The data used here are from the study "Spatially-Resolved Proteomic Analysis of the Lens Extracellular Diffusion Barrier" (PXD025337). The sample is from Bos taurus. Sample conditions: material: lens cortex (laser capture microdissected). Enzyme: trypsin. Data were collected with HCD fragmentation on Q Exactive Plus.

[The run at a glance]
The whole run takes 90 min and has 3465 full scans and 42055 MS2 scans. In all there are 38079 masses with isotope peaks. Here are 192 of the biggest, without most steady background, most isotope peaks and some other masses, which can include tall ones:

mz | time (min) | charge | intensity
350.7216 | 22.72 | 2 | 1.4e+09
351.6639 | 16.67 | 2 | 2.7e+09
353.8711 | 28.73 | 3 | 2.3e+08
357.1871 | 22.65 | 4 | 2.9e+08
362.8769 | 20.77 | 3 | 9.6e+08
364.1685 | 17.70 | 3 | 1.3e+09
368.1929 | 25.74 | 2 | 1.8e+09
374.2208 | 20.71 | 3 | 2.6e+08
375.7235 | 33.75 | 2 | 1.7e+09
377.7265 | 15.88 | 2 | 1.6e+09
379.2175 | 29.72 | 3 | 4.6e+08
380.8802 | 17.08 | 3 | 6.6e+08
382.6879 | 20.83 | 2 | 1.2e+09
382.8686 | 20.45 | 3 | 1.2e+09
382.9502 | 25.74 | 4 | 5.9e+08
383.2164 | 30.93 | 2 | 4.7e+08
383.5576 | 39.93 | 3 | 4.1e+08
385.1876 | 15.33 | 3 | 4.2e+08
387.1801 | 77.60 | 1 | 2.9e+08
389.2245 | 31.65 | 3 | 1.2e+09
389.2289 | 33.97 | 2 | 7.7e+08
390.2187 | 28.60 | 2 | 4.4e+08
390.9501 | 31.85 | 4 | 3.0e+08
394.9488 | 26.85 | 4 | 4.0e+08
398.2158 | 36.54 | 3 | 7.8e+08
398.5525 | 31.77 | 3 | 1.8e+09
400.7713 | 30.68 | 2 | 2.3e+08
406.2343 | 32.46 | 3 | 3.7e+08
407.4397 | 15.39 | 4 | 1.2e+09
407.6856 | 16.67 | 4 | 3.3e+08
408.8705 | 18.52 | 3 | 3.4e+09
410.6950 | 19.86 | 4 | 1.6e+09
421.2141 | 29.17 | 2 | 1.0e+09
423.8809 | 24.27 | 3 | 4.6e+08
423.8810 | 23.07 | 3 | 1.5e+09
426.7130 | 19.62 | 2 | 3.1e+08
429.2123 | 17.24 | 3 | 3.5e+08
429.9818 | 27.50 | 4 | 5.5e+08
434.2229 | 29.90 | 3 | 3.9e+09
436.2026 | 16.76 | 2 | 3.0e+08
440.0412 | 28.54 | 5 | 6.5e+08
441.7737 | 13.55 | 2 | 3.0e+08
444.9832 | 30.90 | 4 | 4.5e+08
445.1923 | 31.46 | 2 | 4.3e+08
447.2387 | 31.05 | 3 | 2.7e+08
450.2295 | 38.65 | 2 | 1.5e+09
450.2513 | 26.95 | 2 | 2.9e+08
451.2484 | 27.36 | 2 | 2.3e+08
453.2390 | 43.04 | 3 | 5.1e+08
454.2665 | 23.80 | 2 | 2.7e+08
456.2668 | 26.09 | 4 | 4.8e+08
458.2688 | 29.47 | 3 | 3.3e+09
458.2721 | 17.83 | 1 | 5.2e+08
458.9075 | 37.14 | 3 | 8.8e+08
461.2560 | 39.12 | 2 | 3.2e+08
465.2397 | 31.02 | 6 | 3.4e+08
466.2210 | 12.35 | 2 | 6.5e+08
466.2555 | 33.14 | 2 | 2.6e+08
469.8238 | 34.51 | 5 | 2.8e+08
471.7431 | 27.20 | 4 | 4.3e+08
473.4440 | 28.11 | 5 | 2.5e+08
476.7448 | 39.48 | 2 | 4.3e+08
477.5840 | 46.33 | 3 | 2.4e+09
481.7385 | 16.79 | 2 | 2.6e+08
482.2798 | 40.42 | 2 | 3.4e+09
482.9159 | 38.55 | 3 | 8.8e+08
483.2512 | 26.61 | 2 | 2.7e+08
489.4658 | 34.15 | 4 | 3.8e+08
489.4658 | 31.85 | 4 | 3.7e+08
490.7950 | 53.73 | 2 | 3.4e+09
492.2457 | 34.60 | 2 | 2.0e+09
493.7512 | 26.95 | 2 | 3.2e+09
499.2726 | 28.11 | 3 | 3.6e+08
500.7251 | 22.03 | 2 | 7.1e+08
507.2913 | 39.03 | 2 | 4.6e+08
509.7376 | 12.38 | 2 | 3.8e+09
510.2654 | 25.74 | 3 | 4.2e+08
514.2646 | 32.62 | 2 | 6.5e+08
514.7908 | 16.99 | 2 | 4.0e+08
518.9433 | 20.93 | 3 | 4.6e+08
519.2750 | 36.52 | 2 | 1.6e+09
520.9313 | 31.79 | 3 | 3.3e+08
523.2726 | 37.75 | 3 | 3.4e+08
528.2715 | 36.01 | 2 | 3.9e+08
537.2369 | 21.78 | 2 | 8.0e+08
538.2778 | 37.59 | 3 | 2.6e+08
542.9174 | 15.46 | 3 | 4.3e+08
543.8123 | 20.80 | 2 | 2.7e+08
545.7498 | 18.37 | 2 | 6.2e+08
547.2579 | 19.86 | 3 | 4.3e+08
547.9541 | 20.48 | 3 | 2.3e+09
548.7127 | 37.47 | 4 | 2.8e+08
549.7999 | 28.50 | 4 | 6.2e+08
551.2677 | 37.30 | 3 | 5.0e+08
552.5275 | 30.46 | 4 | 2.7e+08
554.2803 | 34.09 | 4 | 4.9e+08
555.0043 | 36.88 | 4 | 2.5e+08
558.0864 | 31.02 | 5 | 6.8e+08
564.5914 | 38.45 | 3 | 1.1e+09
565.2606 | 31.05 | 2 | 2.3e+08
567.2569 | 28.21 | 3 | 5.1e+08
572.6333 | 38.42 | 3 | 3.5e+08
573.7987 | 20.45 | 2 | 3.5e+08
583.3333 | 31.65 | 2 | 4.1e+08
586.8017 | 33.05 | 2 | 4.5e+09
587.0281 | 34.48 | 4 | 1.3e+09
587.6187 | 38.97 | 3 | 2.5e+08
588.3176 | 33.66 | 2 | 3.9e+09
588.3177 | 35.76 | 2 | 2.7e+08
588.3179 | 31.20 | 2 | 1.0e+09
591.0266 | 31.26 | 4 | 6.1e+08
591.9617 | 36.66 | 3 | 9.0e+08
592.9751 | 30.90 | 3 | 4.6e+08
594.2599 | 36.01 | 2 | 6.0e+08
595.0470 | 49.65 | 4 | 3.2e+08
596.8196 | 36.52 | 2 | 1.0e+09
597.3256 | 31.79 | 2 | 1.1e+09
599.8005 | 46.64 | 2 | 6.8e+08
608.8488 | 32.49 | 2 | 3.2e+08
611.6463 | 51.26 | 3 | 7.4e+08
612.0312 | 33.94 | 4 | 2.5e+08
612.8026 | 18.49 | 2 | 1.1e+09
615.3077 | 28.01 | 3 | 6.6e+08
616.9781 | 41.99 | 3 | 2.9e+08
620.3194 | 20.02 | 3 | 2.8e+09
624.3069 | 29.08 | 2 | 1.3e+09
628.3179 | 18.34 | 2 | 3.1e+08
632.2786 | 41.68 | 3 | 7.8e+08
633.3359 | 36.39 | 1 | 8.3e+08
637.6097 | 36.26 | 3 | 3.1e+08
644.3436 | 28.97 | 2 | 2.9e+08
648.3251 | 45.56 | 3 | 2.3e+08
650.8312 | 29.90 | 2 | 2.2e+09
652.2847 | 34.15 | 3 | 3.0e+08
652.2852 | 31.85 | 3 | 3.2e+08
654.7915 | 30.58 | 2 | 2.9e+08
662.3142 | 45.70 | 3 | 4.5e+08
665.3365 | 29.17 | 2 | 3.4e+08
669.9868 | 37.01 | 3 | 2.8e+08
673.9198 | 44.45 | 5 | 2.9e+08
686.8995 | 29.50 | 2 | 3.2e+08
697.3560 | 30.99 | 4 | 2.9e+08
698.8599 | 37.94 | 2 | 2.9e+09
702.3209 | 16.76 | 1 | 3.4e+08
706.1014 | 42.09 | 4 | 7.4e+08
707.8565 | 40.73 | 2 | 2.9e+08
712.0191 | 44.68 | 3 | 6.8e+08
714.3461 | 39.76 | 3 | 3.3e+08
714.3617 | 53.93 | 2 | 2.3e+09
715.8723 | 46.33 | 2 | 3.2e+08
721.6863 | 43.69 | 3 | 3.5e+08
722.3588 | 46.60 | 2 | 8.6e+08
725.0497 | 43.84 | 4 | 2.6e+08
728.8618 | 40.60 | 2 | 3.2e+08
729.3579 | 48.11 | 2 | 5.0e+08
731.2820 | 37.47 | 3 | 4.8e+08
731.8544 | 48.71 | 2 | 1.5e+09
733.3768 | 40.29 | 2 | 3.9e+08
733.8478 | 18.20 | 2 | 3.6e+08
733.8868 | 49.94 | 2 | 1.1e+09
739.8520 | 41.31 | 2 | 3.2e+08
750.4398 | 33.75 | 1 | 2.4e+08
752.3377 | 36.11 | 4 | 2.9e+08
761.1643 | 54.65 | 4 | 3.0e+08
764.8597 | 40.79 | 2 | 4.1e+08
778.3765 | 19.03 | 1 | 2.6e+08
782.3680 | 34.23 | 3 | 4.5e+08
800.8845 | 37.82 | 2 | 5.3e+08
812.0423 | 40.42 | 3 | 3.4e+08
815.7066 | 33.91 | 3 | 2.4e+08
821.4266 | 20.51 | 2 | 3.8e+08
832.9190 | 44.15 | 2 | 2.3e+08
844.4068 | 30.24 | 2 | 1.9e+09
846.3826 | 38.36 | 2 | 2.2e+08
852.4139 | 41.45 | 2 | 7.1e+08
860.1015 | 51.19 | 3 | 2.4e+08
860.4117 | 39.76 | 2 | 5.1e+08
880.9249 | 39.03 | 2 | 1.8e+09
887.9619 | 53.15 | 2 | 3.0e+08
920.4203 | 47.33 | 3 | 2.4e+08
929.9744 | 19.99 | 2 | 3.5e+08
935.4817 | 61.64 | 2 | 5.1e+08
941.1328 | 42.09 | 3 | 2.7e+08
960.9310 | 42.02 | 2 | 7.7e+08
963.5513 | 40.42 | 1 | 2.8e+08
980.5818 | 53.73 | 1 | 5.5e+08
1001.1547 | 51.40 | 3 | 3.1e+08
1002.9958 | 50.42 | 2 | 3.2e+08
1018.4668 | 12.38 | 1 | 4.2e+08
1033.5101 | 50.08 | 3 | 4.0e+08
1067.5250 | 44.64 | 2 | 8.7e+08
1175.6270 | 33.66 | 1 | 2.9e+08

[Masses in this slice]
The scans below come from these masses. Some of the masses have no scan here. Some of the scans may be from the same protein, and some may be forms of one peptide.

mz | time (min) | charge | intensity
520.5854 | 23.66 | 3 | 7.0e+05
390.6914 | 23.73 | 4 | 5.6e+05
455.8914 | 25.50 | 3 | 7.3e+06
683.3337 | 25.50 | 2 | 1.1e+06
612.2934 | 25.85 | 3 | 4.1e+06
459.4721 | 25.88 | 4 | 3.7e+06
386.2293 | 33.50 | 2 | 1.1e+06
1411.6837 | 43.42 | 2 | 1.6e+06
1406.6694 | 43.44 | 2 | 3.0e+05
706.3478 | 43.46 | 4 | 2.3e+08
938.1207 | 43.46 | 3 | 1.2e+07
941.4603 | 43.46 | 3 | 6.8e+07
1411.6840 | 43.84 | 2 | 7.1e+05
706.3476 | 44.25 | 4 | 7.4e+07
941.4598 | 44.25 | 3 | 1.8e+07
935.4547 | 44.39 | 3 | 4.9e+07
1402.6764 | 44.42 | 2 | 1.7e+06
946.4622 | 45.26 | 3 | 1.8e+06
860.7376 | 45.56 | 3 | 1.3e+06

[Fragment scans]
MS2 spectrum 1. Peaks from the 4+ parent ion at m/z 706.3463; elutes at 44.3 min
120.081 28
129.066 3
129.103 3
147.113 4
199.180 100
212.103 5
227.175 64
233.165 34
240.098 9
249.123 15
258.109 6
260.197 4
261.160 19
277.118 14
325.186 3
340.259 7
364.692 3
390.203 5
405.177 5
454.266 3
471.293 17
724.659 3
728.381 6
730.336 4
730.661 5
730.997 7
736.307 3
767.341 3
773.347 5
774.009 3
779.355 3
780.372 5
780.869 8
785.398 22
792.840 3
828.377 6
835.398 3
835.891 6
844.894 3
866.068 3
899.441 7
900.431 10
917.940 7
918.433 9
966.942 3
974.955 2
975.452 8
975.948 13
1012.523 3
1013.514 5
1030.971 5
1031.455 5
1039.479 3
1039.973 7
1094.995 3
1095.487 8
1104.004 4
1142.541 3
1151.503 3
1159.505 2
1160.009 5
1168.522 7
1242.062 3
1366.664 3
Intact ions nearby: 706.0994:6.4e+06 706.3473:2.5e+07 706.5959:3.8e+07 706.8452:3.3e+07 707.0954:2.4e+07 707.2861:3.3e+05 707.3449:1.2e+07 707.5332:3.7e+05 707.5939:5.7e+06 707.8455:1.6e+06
Interpreted peaks:
| m/z | ion |
|---|---|
| 120.081 | imm F |
| 129.103 | y1-H2O+ |
| 147.113 | y1+ |
| 199.180 | a2+ |
| 212.103 | internal-PN |
| 227.175 | b2+ |
| 233.165 | internal-IF-CO |
| 240.098 | internal-EQ-H2O |
| 249.123 | internal-FE-CO |
| 258.109 | internal-EQ |
| 260.197 | y2+ |
| 261.160 | internal-IF |
| 277.118 | internal-FE |
| 325.186 | internal-PNL |
| 340.259 | b3+ |
| 364.692 | y6++ |
| 390.203 | internal-IFE |
| 405.177 | internal-FEQ |
| 454.266 | y4-NH3+ |
| 471.293 | y4+ |
| 728.381 | y6+ |
| 779.355 | y20+++ |
| 780.869 | y14++ |
| 785.398 | y7+ |
| 828.377 | y21+++ |
| 835.891 | y15-H2O++ |
| 844.894 | y15++ |
| 866.068 | y22+++ |
| 900.431 | y8+ |
| 918.433 | y16++ |
| 966.942 | y17-NH3++ |
| 975.452 | y17++ |
| 975.948 | y17++ isotope |
| 1013.514 | y9+ |
| 1030.971 | y18-H2O++ |
| 1031.455 | y18-NH3++ |
| 1039.479 | b18-NH3++ |
| 1039.973 | y18++ |
| 1094.995 | y19-H2O++ |
| 1095.487 | y19-NH3++ |
| 1104.004 | y19++ |
| 1142.541 | y10+ |
| 1159.505 | y20-H2O++ |
| 1160.009 | y20-NH3++ |
| 1168.522 | y20++ |
| 1242.062 | y21++ |
| 1366.664 | y12+ |
Peptide: IIIFEQENFQGHSHELN(deam)GPC(cam)PNLK, probability 0.90

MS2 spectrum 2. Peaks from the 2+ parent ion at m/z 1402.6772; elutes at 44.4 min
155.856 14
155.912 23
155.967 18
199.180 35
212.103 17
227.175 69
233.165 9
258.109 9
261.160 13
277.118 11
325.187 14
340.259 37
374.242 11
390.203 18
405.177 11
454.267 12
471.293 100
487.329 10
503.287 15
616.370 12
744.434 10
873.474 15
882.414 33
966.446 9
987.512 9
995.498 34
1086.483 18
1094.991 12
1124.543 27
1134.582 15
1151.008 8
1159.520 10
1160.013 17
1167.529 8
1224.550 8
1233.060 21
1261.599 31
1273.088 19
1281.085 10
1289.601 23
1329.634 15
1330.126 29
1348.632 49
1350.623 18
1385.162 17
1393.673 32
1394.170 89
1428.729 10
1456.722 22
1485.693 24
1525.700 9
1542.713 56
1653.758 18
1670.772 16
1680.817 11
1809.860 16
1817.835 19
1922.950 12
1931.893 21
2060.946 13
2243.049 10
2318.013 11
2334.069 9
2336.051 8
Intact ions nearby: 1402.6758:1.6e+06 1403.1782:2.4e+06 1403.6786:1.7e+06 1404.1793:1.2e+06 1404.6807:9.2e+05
Against scan 1, this peptide measures about 18.02 Da lighter. Recurring here: that scan's b2+, b3+ and y4+. Shifted by that mass, divided by the ion's charge: scan 1's y8+ to 882.414, y9+ to 995.498, y10+ to 1124.543, y12+ to 1348.632, y17++ to 966.446.
Interpreted peaks:
| m/z | ion |
|---|---|
| 199.180 | a2+ |
| 212.103 | internal-PN |
| 227.175 | b2+ |
| 233.165 | internal-IF-CO |
| 258.109 | internal-EQ |
| 261.160 | internal-IF |
| 277.118 | internal-FE |
| 325.187 | internal-PNL |
| 340.259 | b3+ |
| 374.242 | y3+ |
| 390.203 | internal-IFE |
| 405.177 | internal-FEQ |
| 454.267 | y4-NH3+ |
| 471.293 | y4+ |
| 487.329 | b4+ |
| 503.287 | internal-IIFE |
| 616.370 | b5+ |
| 744.434 | b6+ |
| 873.474 | b7+ |
| 882.414 | y8+ |
| 966.446 | y17++ |
| 987.512 | b8+ |
| 995.498 | y9+ |
| 1086.483 | y19-NH3++ |
| 1094.991 | y19++ |
| 1124.543 | y10+ |
| 1134.582 | b9+ |
| 1151.008 | y20-NH3++ |
| 1159.520 | y20++ |
| 1160.013 | y20++ isotope |
| 1167.529 | b20++ |
| 1224.550 | y21-NH3++ |
| 1233.060 | y21++ |
| 1261.599 | y11+ |
| 1273.088 | b22++ |
| 1281.085 | y22-NH3++ |
| 1289.601 | y22++ |
| 1329.634 | b23++ |
| 1330.126 | b23++ isotope |
| 1348.632 | y12+ |
| 1393.673 | precursor-H2O++ |
| 1394.170 | precursor-NH3++ |
| 1428.729 | a12+ |
| 1456.722 | b12+ |
| 1485.693 | y13+ |
| 1525.700 | y14-NH3+ |
| 1542.713 | y14+ |
| 1653.758 | y15-NH3+ |
| 1670.772 | y15+ |
| 1680.817 | b14+ |
| 1809.860 | b15+ |
| 1817.835 | y16+ |
| 1922.950 | b16+ |
| 1931.893 | y17+ |
| 2060.946 | y18+ |
| 2318.013 | y20+ |
| 2334.069 | b20+ |
Peptide: IIIFEQENFQGHSHELN(-nh3)GPC(cam)PNLK, probability 0.70

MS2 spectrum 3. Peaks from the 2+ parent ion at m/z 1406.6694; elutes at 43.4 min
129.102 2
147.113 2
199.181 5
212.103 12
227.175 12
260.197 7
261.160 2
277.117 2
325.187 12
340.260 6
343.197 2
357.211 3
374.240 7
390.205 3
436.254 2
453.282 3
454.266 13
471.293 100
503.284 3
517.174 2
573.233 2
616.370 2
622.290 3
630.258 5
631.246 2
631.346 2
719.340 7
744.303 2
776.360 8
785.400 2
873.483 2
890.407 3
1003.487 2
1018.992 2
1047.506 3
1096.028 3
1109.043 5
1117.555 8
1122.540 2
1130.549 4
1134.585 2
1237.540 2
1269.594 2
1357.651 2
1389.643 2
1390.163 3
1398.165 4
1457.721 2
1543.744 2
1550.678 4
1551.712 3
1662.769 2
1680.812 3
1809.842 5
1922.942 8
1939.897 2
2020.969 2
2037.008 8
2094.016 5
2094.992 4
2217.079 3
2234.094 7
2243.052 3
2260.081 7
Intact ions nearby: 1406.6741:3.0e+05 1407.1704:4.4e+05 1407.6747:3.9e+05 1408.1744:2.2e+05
Against scan 1, this peptide measures about 10.03 Da lighter. The peaks in common include scan 1's b2+, b3+, y1+, y2+ and y4+. Shifted by that mass: that scan's y8+ to 890.407, y9+ to 1003.487.
Interpreted peaks:
| m/z | ion |
|---|---|
| 129.102 | y1-H2O+ |
| 147.113 | y1+ |
| 199.181 | a2+ |
| 212.103 | internal-PN |
| 227.175 | b2+ |
| 260.197 | y2+ |
| 261.160 | internal-IF |
| 277.117 | internal-FE |
| 325.187 | internal-PNL |
| 340.260 | b3+ |
| 357.211 | y3-NH3+ |
| 374.240 | y3+ |
| 390.205 | internal-IFE |
| 453.282 | y4-H2O+ |
| 454.266 | y4-NH3+ |
| 471.293 | y4+ |
| 503.284 | internal-IIFE |
| 573.233 | internal-PC(triox)PNL |
| 616.370 | b5+ |
| 622.290 | y5+ |
| 719.340 | y6+ |
| 776.360 | y7+ |
| 890.407 | y8+ |
| 1003.487 | y9+ |
| 1018.992 | b17++ |
| 1047.506 | b18++ |
| 1096.028 | b19++ |
| 1117.555 | b9-NH3+ |
| 1134.585 | b9+ |
| 1269.594 | y11+ |
| 1398.165 | precursor-NH3++ |
| 1543.744 | b13+ |
| 1680.812 | b14+ |
| 1809.842 | b15+ |
| 1922.942 | b16+ |
| 2094.016 | b18+ |
Peptide: IIIFEQENFQGHSHELNGPC(triox)PNLK, probability 0.90

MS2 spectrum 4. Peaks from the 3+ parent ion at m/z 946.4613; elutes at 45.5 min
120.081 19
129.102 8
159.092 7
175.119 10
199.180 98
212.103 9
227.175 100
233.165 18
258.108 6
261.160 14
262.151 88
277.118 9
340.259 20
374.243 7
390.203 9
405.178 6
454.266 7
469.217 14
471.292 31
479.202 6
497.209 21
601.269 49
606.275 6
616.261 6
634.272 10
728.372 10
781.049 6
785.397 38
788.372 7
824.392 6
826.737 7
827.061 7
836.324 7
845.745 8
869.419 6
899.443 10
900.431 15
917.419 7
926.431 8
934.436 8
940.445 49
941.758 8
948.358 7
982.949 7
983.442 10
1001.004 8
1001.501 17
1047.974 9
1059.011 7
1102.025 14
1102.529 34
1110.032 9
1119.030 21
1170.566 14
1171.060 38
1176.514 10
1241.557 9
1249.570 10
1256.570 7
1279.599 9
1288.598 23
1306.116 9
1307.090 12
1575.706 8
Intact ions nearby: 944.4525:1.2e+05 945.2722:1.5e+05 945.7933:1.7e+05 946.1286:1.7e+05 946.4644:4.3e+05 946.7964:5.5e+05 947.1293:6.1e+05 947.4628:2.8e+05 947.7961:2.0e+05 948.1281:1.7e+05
Interpreted peaks:
| m/z | ion |
|---|---|
| 120.081 | imm F |
| 129.102 | y1-H2O+ |
| 199.180 | a2+ |
| 212.103 | internal-PN |
| 227.175 | b2+ |
| 233.165 | internal-IF-CO |
| 258.108 | internal-EQ |
| 261.160 | internal-IF |
| 277.118 | internal-FE |
| 340.259 | b3+ |
| 374.243 | y3+ |
| 390.203 | internal-IFE |
| 405.178 | internal-FEQ |
| 454.266 | y4-NH3+ |
| 471.292 | y4+ |
| 728.372 | y6+ |
| 785.397 | y7+ |
| 788.372 | y14++ |
| 899.443 | y8+ |
| 917.419 | y16-NH3++ |
| 940.445 | precursor-H2O+++ |
| 982.949 | y17++ |
| 983.442 | y17++ isotope |
| 1249.570 | y21++ |
| 1306.116 | y22++ |
| 1575.706 | y14+ |
Peptide: IIIFEQENFQGHSH(ox)ELNGPC(cam)PNLK, probability 0.20; or IIIFEQENFQGH(ox)SHELNGPC(cam)PNLK, probability 0.15
The doubt is over which residue is modified.

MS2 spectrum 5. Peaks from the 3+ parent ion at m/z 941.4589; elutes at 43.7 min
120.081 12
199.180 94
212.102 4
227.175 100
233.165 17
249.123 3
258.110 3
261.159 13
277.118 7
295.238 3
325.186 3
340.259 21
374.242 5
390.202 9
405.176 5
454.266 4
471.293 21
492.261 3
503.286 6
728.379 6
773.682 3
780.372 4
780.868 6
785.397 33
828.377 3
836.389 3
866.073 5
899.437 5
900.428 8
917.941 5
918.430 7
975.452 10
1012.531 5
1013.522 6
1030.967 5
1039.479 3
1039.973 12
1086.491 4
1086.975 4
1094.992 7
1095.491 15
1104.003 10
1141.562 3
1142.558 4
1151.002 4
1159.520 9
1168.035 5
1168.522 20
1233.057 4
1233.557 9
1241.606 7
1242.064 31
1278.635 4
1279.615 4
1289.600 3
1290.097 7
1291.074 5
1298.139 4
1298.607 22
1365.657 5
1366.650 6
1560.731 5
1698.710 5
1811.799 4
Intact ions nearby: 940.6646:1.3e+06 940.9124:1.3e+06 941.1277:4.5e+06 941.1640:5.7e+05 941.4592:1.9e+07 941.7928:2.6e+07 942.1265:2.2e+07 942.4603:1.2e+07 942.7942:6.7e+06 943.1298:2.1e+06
The same neutral mass as scan 1, at another charge. Recurring here: scan 1's y16++, y17++, y18++, y19++, y20++, y21++, y21+++ and y22+++.
Interpreted peaks:
| m/z | ion |
|---|---|
| 120.081 | imm F |
| 199.180 | a2+ |
| 212.102 | internal-PN |
| 227.175 | b2+ |
| 233.165 | internal-IF-CO |
| 249.123 | internal-FE-CO |
| 258.110 | internal-EQ |
| 261.159 | internal-IF |
| 277.118 | internal-FE |
| 325.186 | internal-PNL |
| 340.259 | b3+ |
| 374.242 | y3+ |
| 390.202 | internal-IFE |
| 405.176 | internal-FEQ |
| 454.266 | y4-NH3+ |
| 471.293 | y4+ |
| 503.286 | internal-IIFE |
| 728.379 | y6+ |
| 780.868 | y14++ |
| 785.397 | y7+ |
| 828.377 | y21+++ |
| 836.389 | y15-NH3++ |
| 866.073 | y22+++ |
| 900.428 | y8+ |
| 918.430 | y16++ |
| 975.452 | y17++ |
| 1013.522 | y9+ |
| 1030.967 | y18-H2O++ |
| 1039.479 | b18-NH3++ |
| 1039.973 | y18++ |
| 1094.992 | y19-H2O++ |
| 1095.491 | y19-NH3++ |
| 1104.003 | y19++ |
| 1142.558 | y10+ |
| 1159.520 | y20-H2O++ |
| 1168.035 | b20-NH3++ |
| 1168.522 | y20++ |
| 1233.057 | y21-H2O++ |
| 1233.557 | y21-NH3++ |
| 1242.064 | y21++ |
| 1279.615 | y11+ |
| 1289.600 | y22-H2O++ |
| 1290.097 | y22-NH3++ |
| 1298.607 | y22++ |
| 1366.650 | y12+ |
| 1560.731 | y14+ |
Peptide: IIIFEQENFQGHSHELN(deam)GPC(cam)PNLK, probability 0.95

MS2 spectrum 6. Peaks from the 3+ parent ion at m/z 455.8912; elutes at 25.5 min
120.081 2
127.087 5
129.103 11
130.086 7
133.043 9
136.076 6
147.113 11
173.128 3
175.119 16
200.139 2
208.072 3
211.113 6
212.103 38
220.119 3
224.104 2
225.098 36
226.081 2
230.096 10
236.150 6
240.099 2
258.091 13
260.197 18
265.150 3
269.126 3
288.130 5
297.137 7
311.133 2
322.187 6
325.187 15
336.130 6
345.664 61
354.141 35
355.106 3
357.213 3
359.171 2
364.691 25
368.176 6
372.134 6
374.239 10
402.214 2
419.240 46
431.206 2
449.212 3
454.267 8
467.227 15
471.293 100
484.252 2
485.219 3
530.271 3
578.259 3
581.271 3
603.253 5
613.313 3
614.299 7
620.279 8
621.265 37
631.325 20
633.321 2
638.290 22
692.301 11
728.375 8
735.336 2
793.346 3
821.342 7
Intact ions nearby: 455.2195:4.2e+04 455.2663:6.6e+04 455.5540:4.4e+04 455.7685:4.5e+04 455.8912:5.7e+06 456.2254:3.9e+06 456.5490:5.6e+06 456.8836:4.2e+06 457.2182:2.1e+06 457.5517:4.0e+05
Against scan 3, this peptide measures about 1446.67 Da lighter. The peaks in common include scan 3's y1+, y2+, y3+ and y4+.
Interpreted peaks:
| m/z | ion |
|---|---|
| 129.103 | y1-H2O+ |
| 130.086 | y1-NH3+ |
| 133.043 | imm C(cam) |
| 147.113 | y1+ |
| 212.103 | internal-PN |
| 225.098 | b2+ |
| 230.096 | internal-PC(cam)-CO |
| 236.150 | y4++ |
| 258.091 | internal-PC(cam) |
| 260.197 | y2+ |
| 269.126 | internal-NGP |
| 311.133 | b6-NH3++ |
| 325.187 | internal-PNL |
| 336.130 | b3-H2O+ |
| 354.141 | b3+ |
| 357.213 | y3-NH3+ |
| 359.171 | b7-H2O++ |
| 364.691 | y6++ |
| 368.176 | b7++ |
| 372.134 | internal-C(cam)PN |
| 374.239 | y3+ |
| 449.212 | b4-H2O+ |
| 454.267 | y4-NH3+ |
| 467.227 | b4+ |
| 471.293 | y4+ |
| 485.219 | internal-C(cam)PNL |
| 581.271 | b5+ |
| 614.299 | y5-NH3+ |
| 620.279 | b6-H2O+ |
| 621.265 | b6-NH3+ |
| 631.325 | y5+ |
| 638.290 | b6+ |
| 728.375 | y6+ |
| 735.336 | b7+ |
Peptide: SHELNGPC(cam)PNLK, probability 0.99

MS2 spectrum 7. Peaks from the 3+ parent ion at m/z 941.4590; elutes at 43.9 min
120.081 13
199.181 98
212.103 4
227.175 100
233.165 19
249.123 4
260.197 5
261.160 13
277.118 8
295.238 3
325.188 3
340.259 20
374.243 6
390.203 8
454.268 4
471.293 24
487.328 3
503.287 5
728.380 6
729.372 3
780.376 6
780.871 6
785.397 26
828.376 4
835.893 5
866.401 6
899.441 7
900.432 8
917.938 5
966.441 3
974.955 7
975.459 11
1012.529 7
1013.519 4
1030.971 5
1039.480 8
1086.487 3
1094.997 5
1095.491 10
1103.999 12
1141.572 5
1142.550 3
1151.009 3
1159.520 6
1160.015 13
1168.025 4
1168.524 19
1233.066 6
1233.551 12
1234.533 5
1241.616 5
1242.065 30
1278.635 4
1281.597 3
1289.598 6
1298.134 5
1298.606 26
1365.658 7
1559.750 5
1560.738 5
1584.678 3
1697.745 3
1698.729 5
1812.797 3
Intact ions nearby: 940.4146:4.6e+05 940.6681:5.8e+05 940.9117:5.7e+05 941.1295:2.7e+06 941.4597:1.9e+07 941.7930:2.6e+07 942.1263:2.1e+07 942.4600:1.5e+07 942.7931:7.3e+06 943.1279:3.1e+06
Same precursor as scan 5 and at about the same time. A modification may sit on another residue here, which would move the fragments between the two sites. The peaks in common include that scan's y4+, y6+, y7+, y19++, y20++, y21++, y21+++ and y22++.
Interpreted peaks:
| m/z | ion |
|---|---|
| 120.081 | imm F |
| 199.181 | a2+ |
| 212.103 | internal-PN |
| 227.175 | b2+ |
| 233.165 | internal-IF-CO |
| 249.123 | internal-FE-CO |
| 260.197 | y2+ |
| 261.160 | internal-IF |
| 277.118 | internal-FE |
| 325.188 | internal-PNL |
| 340.259 | b3+ |
| 374.243 | y3+ |
| 390.203 | internal-IFE |
| 454.268 | y4-NH3+ |
| 471.293 | y4+ |
| 487.328 | b4+ |
| 503.287 | internal-IIFE |
| 728.380 | y6+ |
| 780.376 | y14++ |
| 780.871 | y14++ isotope |
| 785.397 | y7+ |
| 828.376 | y21+++ |
| 835.893 | y15-NH3++ |
| 899.441 | y8+ |
| 917.938 | y16++ |
| 966.441 | y17-NH3++ |
| 974.955 | y17++ |
| 975.459 | y17++ isotope |
| 1012.529 | y9+ |
| 1030.971 | y18-NH3++ |
| 1039.480 | y18++ |
| 1094.997 | y19-H2O++ |
| 1095.491 | y19-NH3++ |
| 1103.999 | y19++ |
| 1141.572 | y10+ |
| 1159.520 | y20-H2O++ |
| 1160.015 | y20-NH3++ |
| 1168.025 | b20-NH3++ |
| 1168.524 | y20++ |
| 1233.066 | y21-H2O++ |
| 1233.551 | y21-NH3++ |
| 1242.065 | y21++ |
| 1278.635 | y11+ |
| 1289.598 | y22-H2O++ |
| 1298.606 | y22++ |
| 1365.658 | y12+ |
| 1559.750 | y14+ |
Peptide: IIIFEQ(deam)ENFQGHSHELNGPC(cam)PNLK, probability 0.85; or IIIFEQEN(deam)FQGHSHELNGPC(cam)PNLK, probability 0.15
The doubt is over which residue is modified.

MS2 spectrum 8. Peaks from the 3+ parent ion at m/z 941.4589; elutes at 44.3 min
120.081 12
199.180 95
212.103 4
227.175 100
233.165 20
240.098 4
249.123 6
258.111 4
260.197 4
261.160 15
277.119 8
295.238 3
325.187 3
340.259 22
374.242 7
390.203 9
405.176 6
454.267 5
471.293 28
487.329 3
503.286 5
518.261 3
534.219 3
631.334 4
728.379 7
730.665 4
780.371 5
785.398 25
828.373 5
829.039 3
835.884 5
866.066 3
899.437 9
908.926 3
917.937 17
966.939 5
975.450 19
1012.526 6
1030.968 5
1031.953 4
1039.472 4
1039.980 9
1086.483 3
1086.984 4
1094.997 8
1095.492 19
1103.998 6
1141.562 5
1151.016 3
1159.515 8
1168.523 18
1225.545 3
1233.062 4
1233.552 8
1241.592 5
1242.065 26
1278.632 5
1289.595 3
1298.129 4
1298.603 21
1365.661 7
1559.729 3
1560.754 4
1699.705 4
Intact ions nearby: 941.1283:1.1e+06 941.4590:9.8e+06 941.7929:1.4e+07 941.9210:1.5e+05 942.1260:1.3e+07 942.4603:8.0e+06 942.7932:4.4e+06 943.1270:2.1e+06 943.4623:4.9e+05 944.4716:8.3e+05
Same precursor as scan 5. A modification may sit on another residue here, which would move the fragments between the two sites. The peaks in common include scan 5's y17++, y18++, y19++, y20++, y21++, y21+++, y22++ and y22+++.
Interpreted peaks:
| m/z | ion |
|---|---|
| 120.081 | imm F |
| 199.180 | a2+ |
| 212.103 | internal-PN |
| 227.175 | b2+ |
| 233.165 | internal-IF-CO |
| 240.098 | internal-EQ-H2O |
| 249.123 | internal-FE-CO |
| 258.111 | internal-EQ |
| 260.197 | y2+ |
| 261.160 | internal-IF |
| 277.119 | internal-FE |
| 325.187 | internal-PNL |
| 340.259 | b3+ |
| 374.242 | y3+ |
| 390.203 | internal-IFE |
| 405.176 | internal-FEQ |
| 454.267 | y4-NH3+ |
| 471.293 | y4+ |
| 487.329 | b4+ |
| 503.286 | internal-IIFE |
| 518.261 | internal-IFEQ |
| 534.219 | internal-FEQE |
| 631.334 | y5+ |
| 728.379 | y6+ |
| 780.371 | y14++ |
| 785.398 | y7+ |
| 828.373 | y21+++ |
| 835.884 | y15-NH3++ |
| 866.066 | y22+++ |
| 899.437 | y8+ |
| 908.926 | y16-H2O++ |
| 917.937 | y16++ |
| 966.939 | y17-NH3++ |
| 975.450 | y17++ |
| 1012.526 | y9+ |
| 1030.968 | y18-H2O++ |
| 1039.472 | b18-NH3++ |
| 1039.980 | y18++ |
| 1094.997 | y19-H2O++ |
| 1095.492 | y19-NH3++ |
| 1103.998 | y19++ |
| 1141.562 | y10+ |
| 1159.515 | y20-H2O++ |
| 1168.523 | y20++ |
| 1233.062 | y21-H2O++ |
| 1233.552 | y21-NH3++ |
| 1242.065 | y21++ |
| 1278.632 | y11+ |
| 1289.595 | y22-H2O++ |
| 1298.603 | y22++ |
| 1365.661 | y12+ |
| 1559.729 | y14+ |
Peptide: IIIFEQEN(deam)FQGHSHELNGPC(cam)PNLK, probability 0.95

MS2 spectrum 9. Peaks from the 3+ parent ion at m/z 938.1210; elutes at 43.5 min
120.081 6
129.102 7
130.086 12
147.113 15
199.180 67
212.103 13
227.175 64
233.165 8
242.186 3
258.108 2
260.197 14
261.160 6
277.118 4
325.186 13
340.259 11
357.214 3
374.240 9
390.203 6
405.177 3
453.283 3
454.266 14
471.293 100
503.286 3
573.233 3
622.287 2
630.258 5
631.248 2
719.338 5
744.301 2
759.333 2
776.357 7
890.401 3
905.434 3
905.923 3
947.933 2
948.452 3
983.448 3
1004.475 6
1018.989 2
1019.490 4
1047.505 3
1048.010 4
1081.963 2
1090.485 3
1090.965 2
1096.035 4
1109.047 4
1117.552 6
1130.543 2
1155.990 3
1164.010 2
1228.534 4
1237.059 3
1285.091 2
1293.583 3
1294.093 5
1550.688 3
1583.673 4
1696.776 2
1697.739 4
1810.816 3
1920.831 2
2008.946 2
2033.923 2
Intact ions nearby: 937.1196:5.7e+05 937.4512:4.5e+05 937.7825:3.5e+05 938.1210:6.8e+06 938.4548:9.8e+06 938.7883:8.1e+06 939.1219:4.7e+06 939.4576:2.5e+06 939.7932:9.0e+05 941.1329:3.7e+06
Same neutral mass as scan 3, at another charge and at about the same time. Recurring here: that scan's y1+, y2+, y3+, y4+, y5+, y6+, y7+ and y8+.
Interpreted peaks:
| m/z | ion |
|---|---|
| 120.081 | imm F |
| 129.102 | y1-H2O+ |
| 130.086 | y1-NH3+ |
| 147.113 | y1+ |
| 199.180 | a2+ |
| 212.103 | internal-PN |
| 227.175 | b2+ |
| 233.165 | internal-IF-CO |
| 242.186 | y2-H2O+ |
| 258.108 | internal-EQ |
| 260.197 | y2+ |
| 261.160 | internal-IF |
| 277.118 | internal-FE |
| 325.186 | internal-PNL |
| 340.259 | b3+ |
| 357.214 | y3-NH3+ |
| 374.240 | y3+ |
| 390.203 | internal-IFE |
| 405.177 | internal-FEQ |
| 453.283 | y4-H2O+ |
| 454.266 | y4-NH3+ |
| 471.293 | y4+ |
| 503.286 | internal-IIFE |
| 573.233 | internal-PC(triox)PNL |
| 622.287 | y5+ |
| 719.338 | y6+ |
| 759.333 | y7-NH3+ |
| 776.357 | y7+ |
| 890.401 | y8+ |
| 905.434 | b15++ |
| 1018.989 | b17++ |
| 1019.490 | b17++ isotope |
| 1047.505 | b18++ |
| 1048.010 | b18++ isotope |
| 1090.485 | y19-NH3++ |
| 1096.035 | b19++ |
| 1117.552 | b9-NH3+ |
| 1228.534 | y21-NH3++ |
| 1237.059 | y21++ |
| 1293.583 | y22++ |
| 1294.093 | y22++ isotope |
| 1550.688 | y14+ |
Peptide: IIIFEQENFQGHSHELNGPC(triox)PNLK, probability 0.90

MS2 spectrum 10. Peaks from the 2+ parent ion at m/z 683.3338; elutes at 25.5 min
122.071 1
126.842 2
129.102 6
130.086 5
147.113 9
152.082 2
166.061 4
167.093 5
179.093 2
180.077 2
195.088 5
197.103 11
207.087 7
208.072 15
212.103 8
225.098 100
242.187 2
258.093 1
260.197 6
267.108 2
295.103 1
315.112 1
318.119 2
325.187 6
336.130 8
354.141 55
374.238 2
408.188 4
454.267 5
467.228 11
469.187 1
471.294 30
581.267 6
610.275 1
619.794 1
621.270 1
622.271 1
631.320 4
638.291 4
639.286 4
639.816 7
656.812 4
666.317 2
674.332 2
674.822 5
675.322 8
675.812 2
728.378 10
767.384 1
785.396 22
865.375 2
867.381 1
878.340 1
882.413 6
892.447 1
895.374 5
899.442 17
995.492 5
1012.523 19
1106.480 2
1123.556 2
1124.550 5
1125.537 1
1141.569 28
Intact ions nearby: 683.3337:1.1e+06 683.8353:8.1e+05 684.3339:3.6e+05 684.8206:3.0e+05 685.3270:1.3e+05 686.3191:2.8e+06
The same neutral mass as scan 6, at another charge and at about the same time. The peaks in common include scan 6's b5+, b6+, y1+, y2+, y3+, y4+, y5+ and y6+.
Interpreted peaks:
| m/z | ion |
|---|---|
| 129.102 | y1-H2O+ |
| 130.086 | y1-NH3+ |
| 147.113 | y1+ |
| 197.103 | a2+ |
| 207.087 | b2-H2O+ |
| 212.103 | internal-PN |
| 225.098 | b2+ |
| 242.187 | y2-H2O+ |
| 258.093 | internal-PC(cam) |
| 260.197 | y2+ |
| 267.108 | internal-HE |
| 315.112 | internal-GPC(cam) |
| 325.187 | internal-PNL |
| 336.130 | b3-H2O+ |
| 354.141 | b3+ |
| 374.238 | y3+ |
| 454.267 | y4-NH3+ |
| 467.228 | b4+ |
| 469.187 | internal-PC(cam)PN |
| 471.294 | y4+ |
| 581.267 | b5+ |
| 610.275 | b11++ |
| 621.270 | b6-NH3+ |
| 631.320 | y5+ |
| 638.291 | b6+ |
| 639.816 | y11++ |
| 674.332 | precursor-H2O++ |
| 674.822 | precursor-NH3++ |
| 675.322 | precursor-NH3++ isotope |
| 728.378 | y6+ |
| 785.396 | y7+ |
| 867.381 | a8+ |
| 878.340 | b8-NH3+ |
| 882.413 | y8-NH3+ |
| 895.374 | b8+ |
| 899.442 | y8+ |
| 995.492 | y9-NH3+ |
| 1012.523 | y9+ |
| 1106.480 | b10+ |
| 1123.556 | y10-H2O+ |
| 1124.550 | y10-NH3+ |
| 1141.569 | y10+ |
Peptide: SHELNGPC(cam)PNLK, probability 0.99

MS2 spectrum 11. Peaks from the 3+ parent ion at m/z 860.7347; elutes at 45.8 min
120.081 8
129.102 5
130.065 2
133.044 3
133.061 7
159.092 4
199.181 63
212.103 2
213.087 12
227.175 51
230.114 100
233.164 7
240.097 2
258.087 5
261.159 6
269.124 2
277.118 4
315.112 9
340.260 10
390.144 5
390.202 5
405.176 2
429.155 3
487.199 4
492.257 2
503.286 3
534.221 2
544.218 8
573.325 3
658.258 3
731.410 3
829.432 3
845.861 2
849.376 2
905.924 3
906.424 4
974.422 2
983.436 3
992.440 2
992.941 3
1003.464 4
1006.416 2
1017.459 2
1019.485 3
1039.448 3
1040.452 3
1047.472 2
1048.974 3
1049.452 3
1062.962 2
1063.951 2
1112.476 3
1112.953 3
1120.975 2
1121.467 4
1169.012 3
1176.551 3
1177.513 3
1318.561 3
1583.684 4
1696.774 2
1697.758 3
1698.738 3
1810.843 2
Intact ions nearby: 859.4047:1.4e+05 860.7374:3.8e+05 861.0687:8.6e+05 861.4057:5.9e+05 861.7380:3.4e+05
Relative to scan 3, this peptide measures about 232.14 Da lighter. Recurring here: scan 3's b2+ and b3+. Shifted by that mass: scan 3's y5+ to 390.144 (y3+ here), y6+ to 487.199 (y4+ here), y7+ to 544.218 (y5+ here), y8+ to 658.258 (y6+ here).
Interpreted peaks:
| m/z | ion |
|---|---|
| 120.081 | imm F |
| 133.044 | imm C(cam) |
| 133.061 | y1+ |
| 199.181 | a2+ |
| 212.103 | y2-H2O+ |
| 213.087 | y2-NH3+ |
| 227.175 | b2+ |
| 230.114 | y2+ |
| 233.164 | internal-IF-CO |
| 261.159 | internal-IF |
| 269.124 | internal-NGP |
| 277.118 | internal-FE |
| 315.112 | internal-GPC(cam) |
| 340.260 | b3+ |
| 390.144 | y3+ |
| 390.202 | internal-IFE |
| 405.176 | internal-FEQ |
| 429.155 | internal-NGPC(cam) |
| 487.199 | y4+ |
| 503.286 | internal-IIFE |
| 534.221 | internal-FEQE |
| 544.218 | y5+ |
| 658.258 | y6+ |
| 845.861 | y15-NH3++ |
| 1120.975 | y19++ |
| 1169.012 | y20-NH3++ |
| 1177.513 | y20++ |
| 1318.561 | y12+ |
Peptide: IIIFEQENFQGHSHELNGPC(cam)PN, probability 0.90

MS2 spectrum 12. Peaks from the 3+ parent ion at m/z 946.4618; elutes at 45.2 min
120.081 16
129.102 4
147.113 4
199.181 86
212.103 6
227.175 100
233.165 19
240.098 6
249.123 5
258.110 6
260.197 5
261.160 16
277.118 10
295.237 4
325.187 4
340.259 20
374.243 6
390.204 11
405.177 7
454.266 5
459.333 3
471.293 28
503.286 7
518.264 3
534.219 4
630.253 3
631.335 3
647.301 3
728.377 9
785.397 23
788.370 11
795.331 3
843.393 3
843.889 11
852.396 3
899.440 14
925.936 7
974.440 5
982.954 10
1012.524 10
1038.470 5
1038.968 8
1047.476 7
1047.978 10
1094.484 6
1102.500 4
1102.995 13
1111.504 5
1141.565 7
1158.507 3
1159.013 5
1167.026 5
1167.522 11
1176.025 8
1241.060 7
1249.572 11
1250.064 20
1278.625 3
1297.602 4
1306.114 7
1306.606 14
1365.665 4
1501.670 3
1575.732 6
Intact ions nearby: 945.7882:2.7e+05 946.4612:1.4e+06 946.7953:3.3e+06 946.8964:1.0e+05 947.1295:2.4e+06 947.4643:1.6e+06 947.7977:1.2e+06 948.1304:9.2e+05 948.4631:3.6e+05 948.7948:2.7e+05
Against scan 1, this peptide measures about 15.01 Da heavier. Recurring here: scan 1's b2+, b3+, y1+, y2+, y4+, y6+ and y7+. Shifted by that mass, divided by the ion's charge: that scan's y14++ to 788.370, y15++ to 852.396, y16++ to 925.936, y17++ to 982.954, y18++ to 1047.476.
Interpreted peaks:
| m/z | ion |
|---|---|
| 120.081 | imm F |
| 129.102 | y1-H2O+ |
| 147.113 | y1+ |
| 199.181 | a2+ |
| 212.103 | internal-PN |
| 227.175 | b2+ |
| 233.165 | internal-IF-CO |
| 240.098 | internal-EQ-H2O |
| 249.123 | internal-FE-CO |
| 258.110 | internal-EQ |
| 260.197 | y2+ |
| 261.160 | internal-IF |
| 277.118 | internal-FE |
| 325.187 | internal-PNL |
| 340.259 | b3+ |
| 374.243 | y3+ |
| 390.204 | internal-IFE |
| 405.177 | internal-FEQ |
| 454.266 | y4-NH3+ |
| 471.293 | y4+ |
| 503.286 | internal-IIFE |
| 518.264 | internal-IFEQ |
| 534.219 | internal-FEQE |
| 728.377 | y6+ |
| 785.397 | y7+ |
| 788.370 | y14++ |
| 843.393 | y15-H2O++ |
| 843.889 | y15-NH3++ |
| 852.396 | y15++ |
| 899.440 | y8+ |
| 925.936 | y16++ |
| 974.440 | y17-NH3++ |
| 982.954 | y17++ |
| 1012.524 | y9+ |
| 1038.470 | y18-H2O++ |
| 1038.968 | y18-NH3++ |
| 1047.476 | y18++ |
| 1047.978 | y18++ isotope |
| 1102.500 | y19-H2O++ |
| 1102.995 | y19-NH3++ |
| 1111.504 | y19++ |
| 1141.565 | y10+ |
| 1167.026 | y20-H2O++ |
| 1167.522 | y20-NH3++ |
| 1176.025 | y20++ |
| 1249.572 | y21++ |
| 1250.064 | y21++ isotope |
| 1278.625 | y11+ |
| 1306.114 | y22++ |
| 1306.606 | y22++ isotope |
| 1365.665 | y12+ |
| 1575.732 | y14+ |
Peptide: IIIFEQENFQGH(ox)SHELNGPC(cam)PNLK, probability 0.70

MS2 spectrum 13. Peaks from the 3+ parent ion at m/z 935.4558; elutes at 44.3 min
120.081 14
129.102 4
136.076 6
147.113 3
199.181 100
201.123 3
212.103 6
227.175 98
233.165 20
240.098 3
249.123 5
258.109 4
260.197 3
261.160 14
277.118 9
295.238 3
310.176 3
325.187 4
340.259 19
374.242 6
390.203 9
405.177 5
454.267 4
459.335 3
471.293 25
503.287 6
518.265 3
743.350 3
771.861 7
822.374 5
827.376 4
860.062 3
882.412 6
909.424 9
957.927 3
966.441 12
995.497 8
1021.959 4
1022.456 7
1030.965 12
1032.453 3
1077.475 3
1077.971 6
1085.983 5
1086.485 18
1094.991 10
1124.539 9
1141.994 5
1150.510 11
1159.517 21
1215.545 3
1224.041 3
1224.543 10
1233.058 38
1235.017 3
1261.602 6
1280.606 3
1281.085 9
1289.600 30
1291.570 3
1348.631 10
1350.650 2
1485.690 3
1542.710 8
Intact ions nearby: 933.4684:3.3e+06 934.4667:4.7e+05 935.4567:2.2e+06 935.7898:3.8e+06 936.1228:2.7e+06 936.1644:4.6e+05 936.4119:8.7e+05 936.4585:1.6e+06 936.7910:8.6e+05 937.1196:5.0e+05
Relative to scan 3, the neutral mass is about 7.98 Da lighter. Recurring here: that scan's b2+, b3+, y1+, y2+, y3+ and y4+. Moved by the same mass: scan 3's y8+ to 882.412, y9+ to 995.497, y11+ to 1261.602.
Interpreted peaks:
| m/z | ion |
|---|---|
| 120.081 | imm F |
| 129.102 | y1-H2O+ |
| 147.113 | y1+ |
| 199.181 | a2+ |
| 212.103 | internal-PN |
| 227.175 | b2+ |
| 233.165 | internal-IF-CO |
| 240.098 | internal-EQ-H2O |
| 249.123 | internal-FE-CO |
| 258.109 | internal-EQ |
| 260.197 | y2+ |
| 261.160 | internal-IF |
| 277.118 | internal-FE |
| 325.187 | internal-PNL |
| 340.259 | b3+ |
| 374.242 | y3+ |
| 390.203 | internal-IFE |
| 405.177 | internal-FEQ |
| 454.267 | y4-NH3+ |
| 471.293 | y4+ |
| 503.287 | internal-IIFE |
| 518.265 | internal-IFEQ |
| 743.350 | y13++ |
| 771.861 | y14++ |
| 822.374 | y21+++ |
| 827.376 | y15-NH3++ |
| 860.062 | y22+++ |
| 882.412 | y8+ |
| 909.424 | y16++ |
| 957.927 | y17-NH3++ |
| 966.441 | y17++ |
| 995.497 | y9+ |
| 1021.959 | y18-H2O++ |
| 1022.456 | y18-NH3++ |
| 1030.965 | y18++ |
| 1085.983 | y19-H2O++ |
| 1086.485 | y19-NH3++ |
| 1094.991 | y19++ |
| 1124.539 | y10+ |
| 1150.510 | y20-H2O++ |
| 1159.517 | y20++ |
| 1224.041 | y21-H2O++ |
| 1224.543 | y21-NH3++ |
| 1233.058 | y21++ |
| 1261.602 | y11+ |
| 1281.085 | y22-NH3++ |
| 1289.600 | y22++ |
| 1348.631 | y12+ |
| 1485.690 | y13+ |
| 1542.710 | y14+ |
Peptide: IIIFEQENFQGHSHELN(-nh3)GPC(cam)PNLK, probability 0.70

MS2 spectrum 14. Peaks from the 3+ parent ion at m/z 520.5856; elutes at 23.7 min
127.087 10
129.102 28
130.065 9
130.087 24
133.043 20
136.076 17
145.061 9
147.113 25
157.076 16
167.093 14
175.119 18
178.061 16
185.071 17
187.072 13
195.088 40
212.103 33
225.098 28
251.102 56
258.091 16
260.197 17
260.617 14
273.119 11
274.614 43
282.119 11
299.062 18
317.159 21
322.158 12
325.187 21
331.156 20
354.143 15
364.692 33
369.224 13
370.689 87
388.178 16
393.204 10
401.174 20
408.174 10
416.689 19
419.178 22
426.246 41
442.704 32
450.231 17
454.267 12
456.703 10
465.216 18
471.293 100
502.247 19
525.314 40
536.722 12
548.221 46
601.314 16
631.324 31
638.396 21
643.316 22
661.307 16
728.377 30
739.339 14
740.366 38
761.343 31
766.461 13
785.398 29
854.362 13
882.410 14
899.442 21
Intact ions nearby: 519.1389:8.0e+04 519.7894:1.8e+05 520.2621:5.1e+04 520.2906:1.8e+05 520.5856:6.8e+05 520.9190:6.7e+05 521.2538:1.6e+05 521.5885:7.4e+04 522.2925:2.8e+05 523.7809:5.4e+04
Against scan 10, the neutral mass is about 194.08 Da heavier. Shared peaks include that scan's y1+, y2+, y4+, y5+, y6+, y7+ and y8+. Moved by the same mass: scan 10's b2+ to 419.178 (b4+ here), b3+ to 548.221 (b5+ here), b4+ to 661.307 (b6+ here).
Interpreted peaks:
| m/z | ion |
|---|---|
| 129.102 | y1-H2O+ |
| 130.087 | y1-NH3+ |
| 133.043 | imm C(cam) |
| 147.113 | y1+ |
| 167.093 | a2+ |
| 195.088 | b2+ |
| 212.103 | internal-PN |
| 225.098 | internal-HS |
| 258.091 | internal-PC(cam) |
| 260.197 | y2+ |
| 274.614 | b5++ |
| 282.119 | b3+ |
| 325.187 | internal-PNL |
| 331.156 | b6++ |
| 354.143 | internal-SHE |
| 364.692 | y6++ |
| 388.178 | b7++ |
| 393.204 | y7++ |
| 408.174 | b8-NH3++ |
| 416.689 | b8++ |
| 419.178 | b4+ |
| 454.267 | y4-NH3+ |
| 456.703 | b9-NH3++ |
| 465.216 | b9++ |
| 471.293 | y4+ |
| 536.722 | b10-NH3++ |
| 548.221 | b5+ |
| 631.324 | y5+ |
| 661.307 | b6+ |
| 728.377 | y6+ |
| 785.398 | y7+ |
| 882.410 | y8-NH3+ |
| 899.442 | y8+ |
Peptide: GHSHELNGPC(cam)PNLK, probability 0.99

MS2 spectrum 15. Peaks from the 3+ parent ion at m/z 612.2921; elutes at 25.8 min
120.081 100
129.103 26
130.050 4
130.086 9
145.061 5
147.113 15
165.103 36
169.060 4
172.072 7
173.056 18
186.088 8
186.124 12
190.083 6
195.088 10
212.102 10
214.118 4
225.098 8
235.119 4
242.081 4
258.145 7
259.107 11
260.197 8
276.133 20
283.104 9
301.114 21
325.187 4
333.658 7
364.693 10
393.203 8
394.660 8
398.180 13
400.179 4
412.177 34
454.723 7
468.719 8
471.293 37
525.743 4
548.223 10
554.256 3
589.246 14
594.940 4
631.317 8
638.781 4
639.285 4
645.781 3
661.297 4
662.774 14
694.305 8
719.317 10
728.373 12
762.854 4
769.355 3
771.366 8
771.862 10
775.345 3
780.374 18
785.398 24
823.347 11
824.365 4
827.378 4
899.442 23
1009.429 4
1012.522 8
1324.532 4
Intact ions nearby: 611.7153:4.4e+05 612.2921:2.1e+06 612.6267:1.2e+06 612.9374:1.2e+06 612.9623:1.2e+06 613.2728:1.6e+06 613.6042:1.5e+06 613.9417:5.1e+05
Against scan 14, this peptide measures about 275.12 Da heavier. Shared peaks include that scan's y2+, y4+, y5+, y6+, y6++, y7+, y7++ and y8+. Moved by the same mass, divided by the ion's charge: that scan's b4+ to 694.305 (b6+ here), b5+ to 823.347 (b7+ here), b5++ to 412.177 (b7++ here), b6++ to 468.719 (b8++ here), b7++ to 525.743 (b9++ here).
Interpreted peaks:
| m/z | ion |
|---|---|
| 120.081 | imm F |
| 129.103 | y1-H2O+ |
| 130.086 | y1-NH3+ |
| 147.113 | y1+ |
| 172.072 | internal-NG |
| 186.088 | internal-QG |
| 195.088 | internal-GH |
| 212.102 | internal-PN |
| 225.098 | internal-HS |
| 259.107 | b2-NH3+ |
| 260.197 | y2+ |
| 276.133 | b2+ |
| 325.187 | internal-PNL |
| 364.693 | y6++ |
| 393.203 | y7++ |
| 412.177 | b7++ |
| 468.719 | b8++ |
| 471.293 | y4+ |
| 525.743 | b9++ |
| 554.256 | b10++ |
| 631.317 | y5+ |
| 694.305 | b6+ |
| 728.373 | y6+ |
| 771.366 | y14-H2O++ |
| 771.862 | y14-NH3++ |
| 780.374 | y14++ |
| 785.398 | y7+ |
| 823.347 | b7+ |
| 899.442 | y8+ |
| 1012.522 | y9+ |
Peptide: FQGHSHELNGPC(cam)PNLK, probability 0.99

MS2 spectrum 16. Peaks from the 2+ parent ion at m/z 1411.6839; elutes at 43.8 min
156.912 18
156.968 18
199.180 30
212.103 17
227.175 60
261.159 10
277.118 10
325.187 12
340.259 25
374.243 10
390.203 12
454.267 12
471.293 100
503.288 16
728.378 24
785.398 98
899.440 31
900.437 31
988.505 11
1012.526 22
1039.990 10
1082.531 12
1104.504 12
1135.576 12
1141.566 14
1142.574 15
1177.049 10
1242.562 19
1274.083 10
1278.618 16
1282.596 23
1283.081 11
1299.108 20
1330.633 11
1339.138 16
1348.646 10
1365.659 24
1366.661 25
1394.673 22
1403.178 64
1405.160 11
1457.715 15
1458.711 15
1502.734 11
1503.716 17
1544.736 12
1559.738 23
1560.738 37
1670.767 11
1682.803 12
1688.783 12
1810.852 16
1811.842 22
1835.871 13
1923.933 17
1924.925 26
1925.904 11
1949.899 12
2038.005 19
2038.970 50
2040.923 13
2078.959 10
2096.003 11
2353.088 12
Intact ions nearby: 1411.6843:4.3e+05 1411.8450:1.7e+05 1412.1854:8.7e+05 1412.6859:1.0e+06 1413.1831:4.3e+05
The same neutral mass as scan 5, in a different charge state and at about the same time. A modification may sit on another residue here, which would move the fragments between the two sites. The peaks in common include scan 5's b2+, b3+, y3+, y4+, y6+, y7+ and y18++.
Interpreted peaks:
| m/z | ion |
|---|---|
| 199.180 | a2+ |
| 212.103 | internal-PN |
| 227.175 | b2+ |
| 261.159 | internal-IF |
| 277.118 | internal-FE |
| 325.187 | internal-PNL |
| 340.259 | b3+ |
| 374.243 | y3+ |
| 390.203 | internal-IFE |
| 454.267 | y4-NH3+ |
| 471.293 | y4+ |
| 503.288 | internal-IIFE |
| 728.378 | y6+ |
| 785.398 | y7+ |
| 899.440 | y8+ |
| 900.437 | y8+ isotope |
| 988.505 | b8+ |
| 1012.526 | y9+ |
| 1039.990 | y18++ |
| 1135.576 | b9+ |
| 1141.566 | y10+ |
| 1142.574 | y10+ isotope |
| 1278.618 | y11+ |
| 1348.646 | y12-NH3+ |
| 1365.659 | y12+ |
| 1366.661 | y12+ isotope |
| 1403.178 | precursor-NH3++ |
| 1457.715 | b12+ |
| 1458.711 | b12+ isotope |
| 1502.734 | y13+ |
| 1544.736 | b13+ |
| 1559.738 | y14+ |
| 1560.738 | y14+ isotope |
| 1670.767 | y15-NH3+ |
| 1810.852 | b15+ |
| 1811.842 | b15+ isotope |
| 1923.933 | b16+ |
| 1924.925 | b16+ isotope |
| 1949.899 | y17+ |
| 2038.005 | b17+ |
| 2078.959 | y18+ |
Peptide: IIIFEQEN(deam)FQGHSHELNGPC(cam)PNLK, probability 0.70; or IIIFEQENFQ(deam)GHSHELNGPC(cam)PNLK, probability 0.25
The doubt is over which residue is modified.

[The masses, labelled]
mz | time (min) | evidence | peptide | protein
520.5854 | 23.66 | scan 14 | GHSHELNGPC(cam)PNLK | CRYBB2
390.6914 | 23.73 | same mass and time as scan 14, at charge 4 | GHSHELNGPC(cam)PNLK | CRYBB2
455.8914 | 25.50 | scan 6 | SHELNGPC(cam)PNLK | CRYBB2
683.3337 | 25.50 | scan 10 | SHELNGPC(cam)PNLK | CRYBB2
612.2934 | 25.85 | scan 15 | FQGHSHELNGPC(cam)PNLK | CRYBB2
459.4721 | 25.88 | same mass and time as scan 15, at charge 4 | FQGHSHELNGPC(cam)PNLK | CRYBB2
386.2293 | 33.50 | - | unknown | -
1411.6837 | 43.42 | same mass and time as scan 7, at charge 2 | IIIFEQ(deam)ENFQGHSHELNGPC(cam)PNLK (site uncertain) | CRYBB2
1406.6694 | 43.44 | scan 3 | IIIFEQENFQGHSHELNGPC(triox)PNLK | CRYBB2
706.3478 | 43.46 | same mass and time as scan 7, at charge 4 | IIIFEQ(deam)ENFQGHSHELNGPC(cam)PNLK (site uncertain) | CRYBB2
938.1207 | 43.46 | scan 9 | IIIFEQENFQGHSHELNGPC(triox)PNLK | CRYBB2
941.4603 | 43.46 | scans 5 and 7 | IIIFEQENFQGHSHELN(deam)GPC(cam)PNLK | CRYBB2
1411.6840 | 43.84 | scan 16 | IIIFEQEN(deam)FQGHSHELNGPC(cam)PNLK (site uncertain) | CRYBB2
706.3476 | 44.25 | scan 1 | IIIFEQENFQGHSHELN(deam)GPC(cam)PNLK | CRYBB2
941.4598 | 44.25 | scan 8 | IIIFEQEN(deam)FQGHSHELNGPC(cam)PNLK | CRYBB2
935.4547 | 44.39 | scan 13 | IIIFEQENFQGHSHELN(-nh3)GPC(cam)PNLK (uncertain) | CRYBB2, if the peptide is right
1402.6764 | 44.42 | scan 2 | IIIFEQENFQGHSHELN(-nh3)GPC(cam)PNLK (uncertain) | CRYBB2, if the peptide is right
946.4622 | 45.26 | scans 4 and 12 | IIIFEQENFQGH(ox)SHELNGPC(cam)PNLK (uncertain) | CRYBB2, if the peptide is right
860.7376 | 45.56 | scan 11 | IIIFEQENFQGHSHELNGPC(cam)PN | CRYBB2

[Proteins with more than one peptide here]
- Scans 1, 3, 5, 6, 7, 8, 9, 10, 11, 14, 15 and 16: 5 peptides of Beta-crystallin B2 (CRYBB2, P02522). These scans cover residues 19-42 of its 205 residues. Scans 2, 4, 12 and 13 may belong here too.